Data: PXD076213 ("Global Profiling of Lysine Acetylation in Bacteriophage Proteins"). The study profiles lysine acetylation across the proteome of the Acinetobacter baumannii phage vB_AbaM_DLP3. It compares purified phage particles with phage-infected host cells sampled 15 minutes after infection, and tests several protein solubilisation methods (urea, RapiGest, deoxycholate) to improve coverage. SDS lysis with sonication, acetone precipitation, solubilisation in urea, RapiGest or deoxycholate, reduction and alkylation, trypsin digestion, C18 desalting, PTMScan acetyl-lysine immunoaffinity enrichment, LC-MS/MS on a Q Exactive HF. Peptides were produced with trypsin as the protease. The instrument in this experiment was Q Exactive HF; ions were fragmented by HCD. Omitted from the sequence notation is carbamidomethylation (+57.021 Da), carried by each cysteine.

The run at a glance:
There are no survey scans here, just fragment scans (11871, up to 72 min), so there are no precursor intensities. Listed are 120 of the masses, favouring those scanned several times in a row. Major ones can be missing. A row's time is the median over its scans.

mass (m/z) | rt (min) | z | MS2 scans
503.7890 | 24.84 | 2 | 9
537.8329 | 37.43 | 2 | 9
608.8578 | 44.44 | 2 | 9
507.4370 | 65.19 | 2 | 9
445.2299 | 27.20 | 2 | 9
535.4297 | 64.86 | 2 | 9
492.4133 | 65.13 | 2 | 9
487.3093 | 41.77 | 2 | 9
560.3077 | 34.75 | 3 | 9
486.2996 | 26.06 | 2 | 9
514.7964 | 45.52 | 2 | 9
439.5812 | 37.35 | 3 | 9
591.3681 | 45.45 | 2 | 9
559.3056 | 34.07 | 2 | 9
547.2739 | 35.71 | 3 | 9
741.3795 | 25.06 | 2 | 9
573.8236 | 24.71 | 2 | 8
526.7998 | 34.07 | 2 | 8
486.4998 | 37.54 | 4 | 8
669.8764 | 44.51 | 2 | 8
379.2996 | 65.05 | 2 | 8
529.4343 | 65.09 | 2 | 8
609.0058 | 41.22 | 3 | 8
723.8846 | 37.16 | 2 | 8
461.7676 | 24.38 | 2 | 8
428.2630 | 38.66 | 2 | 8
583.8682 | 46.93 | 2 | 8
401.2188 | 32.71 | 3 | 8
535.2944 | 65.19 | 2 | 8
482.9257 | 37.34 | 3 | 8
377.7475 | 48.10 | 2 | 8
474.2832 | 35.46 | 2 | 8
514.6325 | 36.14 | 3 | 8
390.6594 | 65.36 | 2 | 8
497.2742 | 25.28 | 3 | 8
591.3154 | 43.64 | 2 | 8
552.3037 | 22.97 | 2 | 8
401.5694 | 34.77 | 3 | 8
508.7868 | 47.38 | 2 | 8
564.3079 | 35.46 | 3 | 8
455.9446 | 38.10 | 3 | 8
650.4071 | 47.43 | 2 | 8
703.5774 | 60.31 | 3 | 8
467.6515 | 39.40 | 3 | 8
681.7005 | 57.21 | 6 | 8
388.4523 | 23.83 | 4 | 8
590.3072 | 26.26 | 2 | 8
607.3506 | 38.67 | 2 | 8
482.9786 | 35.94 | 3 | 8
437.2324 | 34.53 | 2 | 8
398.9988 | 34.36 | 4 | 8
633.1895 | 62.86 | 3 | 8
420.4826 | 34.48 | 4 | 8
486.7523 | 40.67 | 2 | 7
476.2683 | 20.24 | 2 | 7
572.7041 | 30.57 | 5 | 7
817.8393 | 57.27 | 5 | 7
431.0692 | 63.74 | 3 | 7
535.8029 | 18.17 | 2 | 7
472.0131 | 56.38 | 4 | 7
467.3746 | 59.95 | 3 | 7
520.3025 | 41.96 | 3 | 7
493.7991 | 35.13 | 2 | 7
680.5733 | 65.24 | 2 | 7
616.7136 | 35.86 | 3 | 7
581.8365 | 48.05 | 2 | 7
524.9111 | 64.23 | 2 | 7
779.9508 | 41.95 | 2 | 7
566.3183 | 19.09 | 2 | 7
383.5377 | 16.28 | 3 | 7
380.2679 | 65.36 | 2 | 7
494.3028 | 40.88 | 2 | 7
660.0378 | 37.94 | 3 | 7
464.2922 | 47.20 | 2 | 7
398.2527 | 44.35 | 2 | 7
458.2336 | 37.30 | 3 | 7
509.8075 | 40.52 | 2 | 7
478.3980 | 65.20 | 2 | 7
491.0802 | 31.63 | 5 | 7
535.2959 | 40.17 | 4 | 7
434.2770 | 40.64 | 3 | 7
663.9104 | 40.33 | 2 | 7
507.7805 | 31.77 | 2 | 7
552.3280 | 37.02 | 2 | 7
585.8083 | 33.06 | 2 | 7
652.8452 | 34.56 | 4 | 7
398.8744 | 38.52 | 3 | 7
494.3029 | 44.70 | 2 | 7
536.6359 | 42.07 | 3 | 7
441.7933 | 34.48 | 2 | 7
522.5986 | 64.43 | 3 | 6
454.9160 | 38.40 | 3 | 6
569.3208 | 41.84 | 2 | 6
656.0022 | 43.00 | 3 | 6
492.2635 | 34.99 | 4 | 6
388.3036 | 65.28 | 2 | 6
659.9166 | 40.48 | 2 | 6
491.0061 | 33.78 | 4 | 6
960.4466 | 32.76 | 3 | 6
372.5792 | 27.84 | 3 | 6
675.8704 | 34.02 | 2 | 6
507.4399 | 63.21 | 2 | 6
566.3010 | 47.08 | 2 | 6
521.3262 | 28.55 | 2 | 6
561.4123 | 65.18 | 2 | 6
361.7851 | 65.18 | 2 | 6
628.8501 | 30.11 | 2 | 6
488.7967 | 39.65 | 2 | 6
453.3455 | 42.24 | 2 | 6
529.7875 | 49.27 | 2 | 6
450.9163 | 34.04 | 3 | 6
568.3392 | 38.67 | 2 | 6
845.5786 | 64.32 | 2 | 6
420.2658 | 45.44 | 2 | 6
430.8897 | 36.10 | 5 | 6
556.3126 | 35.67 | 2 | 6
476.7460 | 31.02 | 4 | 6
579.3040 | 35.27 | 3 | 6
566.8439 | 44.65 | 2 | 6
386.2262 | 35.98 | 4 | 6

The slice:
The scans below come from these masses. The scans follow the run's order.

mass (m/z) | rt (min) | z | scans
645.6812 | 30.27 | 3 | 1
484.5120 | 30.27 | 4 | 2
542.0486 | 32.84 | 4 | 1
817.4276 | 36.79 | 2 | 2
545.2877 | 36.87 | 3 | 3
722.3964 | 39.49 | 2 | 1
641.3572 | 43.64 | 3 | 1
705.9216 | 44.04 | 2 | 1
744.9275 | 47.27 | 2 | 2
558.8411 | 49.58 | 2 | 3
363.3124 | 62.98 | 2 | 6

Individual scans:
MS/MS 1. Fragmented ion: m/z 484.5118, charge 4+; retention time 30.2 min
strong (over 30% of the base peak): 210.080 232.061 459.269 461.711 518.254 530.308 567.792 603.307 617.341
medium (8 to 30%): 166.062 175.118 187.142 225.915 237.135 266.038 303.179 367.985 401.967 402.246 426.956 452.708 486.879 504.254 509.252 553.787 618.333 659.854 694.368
Assignment: VHQGFEHSLVALSAGVQR - almost certain
Assignments: 175.118 y1; 237.135 b2; 303.179 y2; 402.246 y3; 452.708 b8-H2O++; 459.269 y4; 461.711 b8++; 509.252 b9-H2O++; 518.254 b9++; 530.308 y5; 567.792 b10++; 603.307 b11++; 617.341 y6; 659.854 b12++; 694.368 b13-H2O++

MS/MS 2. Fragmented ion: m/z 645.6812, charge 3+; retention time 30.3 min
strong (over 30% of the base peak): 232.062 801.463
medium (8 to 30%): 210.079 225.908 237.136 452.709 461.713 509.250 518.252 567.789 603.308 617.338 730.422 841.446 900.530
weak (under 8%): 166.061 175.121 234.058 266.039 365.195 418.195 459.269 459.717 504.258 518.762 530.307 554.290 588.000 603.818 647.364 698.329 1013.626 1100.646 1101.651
Same neutral mass as scan 1, in a different charge state and at about the same time. The peaks in common include that scan's b8++, b9++, b10++, b11++, y1, y4, y5 and y6.
Assignment: VHQGFEHSLVALSAGVQR - almost certain
Assignments: 175.121 y1; 237.136 b2; 365.195 b3; 418.195 b7++; 452.709 b8-H2O++; 459.269 y4; 461.713 b8++; 509.250 b9-H2O++; 518.252 b9++; 530.307 y5; 567.789 b10++; 603.308 b11++; 617.338 y6; 698.329 b6; 730.422 y7; 801.463 y8; 841.446 y16-NH3++; 900.530 y9; 1013.626 y10; 1100.646 y11; 1101.651 y11 isotope

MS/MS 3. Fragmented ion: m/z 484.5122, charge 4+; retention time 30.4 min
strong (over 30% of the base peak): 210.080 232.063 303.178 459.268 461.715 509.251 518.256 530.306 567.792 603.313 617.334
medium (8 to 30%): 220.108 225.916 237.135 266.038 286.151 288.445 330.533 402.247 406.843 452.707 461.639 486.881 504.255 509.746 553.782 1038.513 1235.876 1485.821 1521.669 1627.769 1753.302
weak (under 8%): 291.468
The same precursor as scan 1 and at about the same time. Recurring here: that scan's b9++, b10++, b11++, y2, y3, y4, y5 and y6.
Assignment: VHQGFEHSLVALSAGVQR - almost certain
Assignments: 237.135 b2; 286.151 y2-NH3; 303.178 y2; 402.247 y3; 452.707 b8-H2O++; 459.268 y4; 461.715 b8++; 509.251 b9-H2O++; 509.746 b9-NH3++; 518.256 b9++; 530.306 y5; 567.792 b10++; 603.313 b11++; 617.334 y6

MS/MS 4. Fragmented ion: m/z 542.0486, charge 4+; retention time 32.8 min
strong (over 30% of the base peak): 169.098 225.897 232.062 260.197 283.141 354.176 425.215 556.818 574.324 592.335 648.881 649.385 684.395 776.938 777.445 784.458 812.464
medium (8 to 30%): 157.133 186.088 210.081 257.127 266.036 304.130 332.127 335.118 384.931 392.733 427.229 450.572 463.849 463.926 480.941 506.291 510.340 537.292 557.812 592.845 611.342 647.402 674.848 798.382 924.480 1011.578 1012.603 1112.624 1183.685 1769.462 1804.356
Assignment: (-17.03)-QGYLPANAALATGAVHHHLIK - almost certain
Assignments: 169.098 PA internal; 186.088 AN internal; 257.127 ANA internal; 260.197 y2; 283.141 PAN internal; 304.130 a3; 332.127 b3; 354.176 PANA internal; 392.733 y6++; 425.215 PANAA internal; 506.291 y9++; 510.340 y4; 556.818 y10++; 574.324 y17+++; 592.335 y11++; 647.402 y5; 648.881 y12++; 649.385 y12++ isotope; 684.395 y13++; 776.938 y15++; 777.445 y15++ isotope; 784.458 y6; 798.382 b8; 812.464 y16++; 1011.578 y9; 1112.624 y10; 1183.685 y11

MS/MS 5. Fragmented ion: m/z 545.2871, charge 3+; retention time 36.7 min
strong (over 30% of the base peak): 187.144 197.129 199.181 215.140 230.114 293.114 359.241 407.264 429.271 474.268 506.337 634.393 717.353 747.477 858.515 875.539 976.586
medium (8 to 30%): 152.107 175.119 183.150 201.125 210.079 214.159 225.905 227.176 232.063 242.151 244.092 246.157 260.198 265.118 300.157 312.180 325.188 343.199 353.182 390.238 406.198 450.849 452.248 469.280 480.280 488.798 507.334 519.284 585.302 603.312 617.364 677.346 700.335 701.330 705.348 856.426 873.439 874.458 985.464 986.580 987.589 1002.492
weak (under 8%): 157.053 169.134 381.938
Assignment: ILYEIEGVNEDLAR - almost certain
Assignments: 175.119 y1; 199.181 a2; 227.176 b2; 246.157 y2; 300.157 IEG internal; 359.241 y3; 390.238 b3; 406.198 LYE internal; 474.268 y4; 519.284 b4; 585.302 y5-H2O; 603.312 y5; 700.335 y6-NH3; 717.353 y6; 856.426 y8-NH3; 873.439 y8; 985.464 y9-NH3; 1002.492 y9
Probable co-eluting peptide: LTQIQVFLK/2 at m/z 545.34, with 215.140 b2; 260.198 y2; 343.199 b3; 407.264 y3; 506.337 y4; 634.393 y5; 747.477 y6; 875.539 y7; 976.586 y8

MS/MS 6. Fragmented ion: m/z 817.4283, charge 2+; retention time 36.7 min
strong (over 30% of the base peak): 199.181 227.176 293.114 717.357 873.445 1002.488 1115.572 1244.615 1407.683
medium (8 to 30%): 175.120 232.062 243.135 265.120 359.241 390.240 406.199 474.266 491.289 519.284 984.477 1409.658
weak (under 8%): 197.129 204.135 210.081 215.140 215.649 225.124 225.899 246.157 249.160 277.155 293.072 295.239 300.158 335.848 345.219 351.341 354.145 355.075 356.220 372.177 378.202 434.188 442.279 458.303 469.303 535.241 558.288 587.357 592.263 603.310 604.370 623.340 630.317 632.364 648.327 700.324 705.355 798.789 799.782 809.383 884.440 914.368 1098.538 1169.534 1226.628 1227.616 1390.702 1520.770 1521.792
The same neutral mass as scan 5, at another charge and at about the same time. Shared peaks include scan 5's y1, y2, y3, y4, y5, y6, y8 and y9.
Assignment: ILYEIEGVNEDLAR - almost certain
Assignments: 175.120 y1; 199.181 a2; 215.140 EI-CO internal; 225.124 EI-H2O internal; 227.176 b2; 243.135 EI internal; 246.157 y2; 249.160 LY-CO internal; 265.120 YE-CO internal; 277.155 LY internal; 293.114 YE internal; 300.158 IEG internal; 359.241 y3; 372.177 EIE internal; 390.240 b3; 406.199 LYE internal; 474.266 y4; 491.289 a4; 519.284 b4; 535.241 YEIE internal; 558.288 y10++; 603.310 y5; 604.370 a5; 632.364 b5; 700.324 y6-NH3; 717.357 y6; 873.445 y8; 984.477 y9-H2O; 1002.488 y9; 1098.538 y10-NH3; 1115.572 y10; 1244.615 y11; 1407.683 y12; 1520.770 y13

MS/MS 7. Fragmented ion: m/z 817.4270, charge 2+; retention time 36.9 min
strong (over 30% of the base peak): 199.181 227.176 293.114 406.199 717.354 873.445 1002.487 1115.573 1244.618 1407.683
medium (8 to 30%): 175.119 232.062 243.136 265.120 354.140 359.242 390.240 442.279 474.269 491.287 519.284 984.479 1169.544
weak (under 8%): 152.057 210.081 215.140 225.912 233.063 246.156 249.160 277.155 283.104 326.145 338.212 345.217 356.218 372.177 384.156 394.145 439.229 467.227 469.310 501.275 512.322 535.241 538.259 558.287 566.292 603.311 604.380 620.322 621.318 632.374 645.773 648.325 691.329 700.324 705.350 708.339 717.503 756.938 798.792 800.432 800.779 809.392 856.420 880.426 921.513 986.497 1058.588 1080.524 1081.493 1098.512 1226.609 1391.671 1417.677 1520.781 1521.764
Same neutral mass as scan 5, at another charge and at about the same time. Recurring here: that scan's y1, y2, y3, y4, y5, y6, y8 and y9.
Assignment: ILYEIEGVNEDLAR - almost certain
Assignments: 175.119 y1; 199.181 a2; 215.140 EI-CO internal; 227.176 b2; 243.136 EI internal; 246.156 y2; 249.160 LY-CO internal; 265.120 YE-CO internal; 277.155 LY internal; 293.114 YE internal; 359.242 y3; 372.177 EIE internal; 390.240 b3; 406.199 LYE internal; 474.269 y4; 491.287 a4; 501.275 b4-H2O; 519.284 b4; 535.241 YEIE internal; 558.287 y10++; 603.311 y5; 632.374 b5; 700.324 y6-NH3; 717.354 y6; 856.420 y8-NH3; 873.445 y8; 984.479 y9-H2O; 1002.487 y9; 1115.573 y10; 1226.609 y11-H2O; 1244.618 y11; 1407.683 y12

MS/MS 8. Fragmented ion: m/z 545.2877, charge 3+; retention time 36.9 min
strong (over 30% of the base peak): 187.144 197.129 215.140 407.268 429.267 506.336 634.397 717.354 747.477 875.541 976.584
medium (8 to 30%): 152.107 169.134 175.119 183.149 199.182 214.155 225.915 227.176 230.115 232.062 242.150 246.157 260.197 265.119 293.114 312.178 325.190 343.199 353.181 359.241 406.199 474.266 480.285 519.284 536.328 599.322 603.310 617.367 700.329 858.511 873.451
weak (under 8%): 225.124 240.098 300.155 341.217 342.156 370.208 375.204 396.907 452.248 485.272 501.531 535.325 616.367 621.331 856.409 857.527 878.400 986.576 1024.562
Same neutral mass as scan 6, in a different charge state and at about the same time. Shared peaks include that scan's b4, y1, y2, y3, y4, y5, y6 and y8.
Assignment: ILYEIEGVNEDLAR - almost certain
Assignments: 175.119 y1; 199.182 a2; 227.176 b2; 246.157 y2; 300.155 IEG internal; 359.241 y3; 406.199 LYE internal; 474.266 y4; 519.284 b4; 603.310 y5; 700.329 y6-NH3; 717.354 y6; 856.409 y8-NH3; 873.451 y8
Probable co-eluting peptide: LTQIQVFLK/2 at m/z 545.34, with 215.140 b2; 260.197 y2; 343.199 b3; 407.268 y3; 506.336 y4; 634.397 y5; 747.477 y6; 875.541 y7; 976.584 y8

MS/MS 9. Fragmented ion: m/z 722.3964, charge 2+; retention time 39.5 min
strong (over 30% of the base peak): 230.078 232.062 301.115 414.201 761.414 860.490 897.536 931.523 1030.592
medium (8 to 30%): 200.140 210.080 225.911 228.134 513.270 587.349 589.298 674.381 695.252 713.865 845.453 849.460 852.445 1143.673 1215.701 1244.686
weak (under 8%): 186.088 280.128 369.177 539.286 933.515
Assignment: NDALVAVSSGLLER - almost certain
Assignments: 230.078 b2; 301.115 b3; 414.201 b4; 513.270 b5; 587.349 y5; 674.381 y6; 761.414 y7; 860.490 y8; 931.523 y9; 1030.592 y10; 1143.673 y11

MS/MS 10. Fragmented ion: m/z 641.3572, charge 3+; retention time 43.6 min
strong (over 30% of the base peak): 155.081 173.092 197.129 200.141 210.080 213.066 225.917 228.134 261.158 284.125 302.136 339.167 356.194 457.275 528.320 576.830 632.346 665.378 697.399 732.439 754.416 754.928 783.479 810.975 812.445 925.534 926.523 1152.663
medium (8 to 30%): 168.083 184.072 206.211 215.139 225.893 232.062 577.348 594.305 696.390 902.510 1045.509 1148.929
Assignment: ATELNLQNIIFHAPVNK - almost certain
Assignments: 155.081 b2-H2O; 173.092 b2; 197.129 PV internal; 200.141 LN-CO internal; 228.134 LN internal; 261.158 y2; 284.125 b3-H2O; 302.136 b3; 356.194 NLQ internal; 457.275 y4; 528.320 y5; 576.830 y10++; 632.346 y11-NH3++; 665.378 y6; 697.399 y12++; 754.416 y13++; 810.975 y14++; 812.445 y7; 925.534 y8; 1152.663 y10

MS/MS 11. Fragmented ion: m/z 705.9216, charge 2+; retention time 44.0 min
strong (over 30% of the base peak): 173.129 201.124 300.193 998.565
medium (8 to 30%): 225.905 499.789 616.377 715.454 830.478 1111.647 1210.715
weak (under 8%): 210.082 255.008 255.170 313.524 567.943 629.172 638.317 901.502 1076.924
Assignment: TVVLPADVLNTIR - almost certain
Assignments: 173.129 a2; 201.124 b2; 300.193 b3; 499.789 y9++; 616.377 y5; 715.454 y6; 830.478 y7; 901.502 y8; 998.565 y9; 1111.647 y10; 1210.715 y11

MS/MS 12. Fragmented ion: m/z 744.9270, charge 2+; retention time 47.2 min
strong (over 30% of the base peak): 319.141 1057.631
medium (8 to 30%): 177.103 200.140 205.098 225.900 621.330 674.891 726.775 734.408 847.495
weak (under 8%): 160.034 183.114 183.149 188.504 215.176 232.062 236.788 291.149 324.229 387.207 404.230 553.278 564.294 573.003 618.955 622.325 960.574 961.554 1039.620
Assignment: GFNIPLLIGGATTSK - almost certain
Assignments: 177.103 a2; 205.098 b2; 291.149 a3; 319.141 b3; 324.229 IPL internal; 564.294 y6; 621.330 y7; 734.408 y8; 847.495 y9; 960.574 y10; 1039.620 y11-H2O; 1057.631 y11

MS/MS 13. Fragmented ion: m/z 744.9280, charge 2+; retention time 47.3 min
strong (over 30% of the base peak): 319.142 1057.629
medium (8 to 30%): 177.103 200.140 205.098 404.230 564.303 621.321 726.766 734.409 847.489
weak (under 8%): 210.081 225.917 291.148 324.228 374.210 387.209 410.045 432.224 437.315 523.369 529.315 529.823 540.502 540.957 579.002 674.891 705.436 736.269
The same precursor as scan 12 and at about the same time. The peaks in common include that scan's b2, b3, y6, y7, y8, y9 and y11.
Assignment: GFNIPLLIGGATTSK - almost certain
Assignments: 177.103 a2; 205.098 b2; 291.148 a3; 319.142 b3; 324.228 IPL internal; 404.230 a4; 432.224 b4; 437.315 IPLL internal; 529.315 y11++; 564.303 y6; 621.321 y7; 734.409 y8; 847.489 y9; 1057.629 y11

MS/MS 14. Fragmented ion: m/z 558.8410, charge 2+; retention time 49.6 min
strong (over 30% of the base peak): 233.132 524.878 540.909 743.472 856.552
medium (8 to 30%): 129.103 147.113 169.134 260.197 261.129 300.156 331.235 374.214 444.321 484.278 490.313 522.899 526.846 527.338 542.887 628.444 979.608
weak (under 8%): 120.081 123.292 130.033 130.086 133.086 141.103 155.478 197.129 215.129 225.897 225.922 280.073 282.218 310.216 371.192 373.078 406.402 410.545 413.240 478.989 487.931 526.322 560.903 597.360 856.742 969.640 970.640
Assignment: M(+15.99)LLDALLALK - almost certain
Assignments: 129.103 y1-H2O; 130.086 y1-NH3; 147.113 y1; 197.129 b2-CH4SO; 233.132 a2; 260.197 y2; 261.129 b2; 300.156 LDA internal; 310.216 b3-CH4SO; 331.235 y3; 374.214 b3; 413.240 LLDA internal; 444.321 y4; 526.846 prec-CH4SO++; 628.444 y6; 743.472 y7; 856.552 y8; 969.640 y9; 970.640 y9 isotope

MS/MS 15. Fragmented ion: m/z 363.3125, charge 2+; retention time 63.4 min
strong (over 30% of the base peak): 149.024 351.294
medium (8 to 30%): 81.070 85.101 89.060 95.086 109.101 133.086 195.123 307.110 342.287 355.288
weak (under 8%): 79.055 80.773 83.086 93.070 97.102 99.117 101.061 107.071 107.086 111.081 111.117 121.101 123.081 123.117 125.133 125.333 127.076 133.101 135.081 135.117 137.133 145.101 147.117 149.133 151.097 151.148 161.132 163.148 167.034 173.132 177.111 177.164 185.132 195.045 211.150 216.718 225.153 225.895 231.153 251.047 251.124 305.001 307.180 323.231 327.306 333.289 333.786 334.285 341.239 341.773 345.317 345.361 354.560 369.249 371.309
Assignment: no peptide assigned

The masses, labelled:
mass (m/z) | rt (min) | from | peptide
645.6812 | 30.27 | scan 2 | VHQGFEHSLVALSAGVQR
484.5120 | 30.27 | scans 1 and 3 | VHQGFEHSLVALSAGVQR
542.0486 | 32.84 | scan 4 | (-17.03)-QGYLPANAALATGAVHHHLIK
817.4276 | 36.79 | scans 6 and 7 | ILYEIEGVNEDLAR
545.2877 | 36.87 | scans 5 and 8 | ILYEIEGVNEDLAR
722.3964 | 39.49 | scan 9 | NDALVAVSSGLLER
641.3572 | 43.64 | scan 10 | ATELNLQNIIFHAPVNK
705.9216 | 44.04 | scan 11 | TVVLPADVLNTIR
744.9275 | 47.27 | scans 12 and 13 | GFNIPLLIGGATTSK
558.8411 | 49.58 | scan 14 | M(+15.99)LLDALLALK
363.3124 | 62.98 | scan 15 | unknown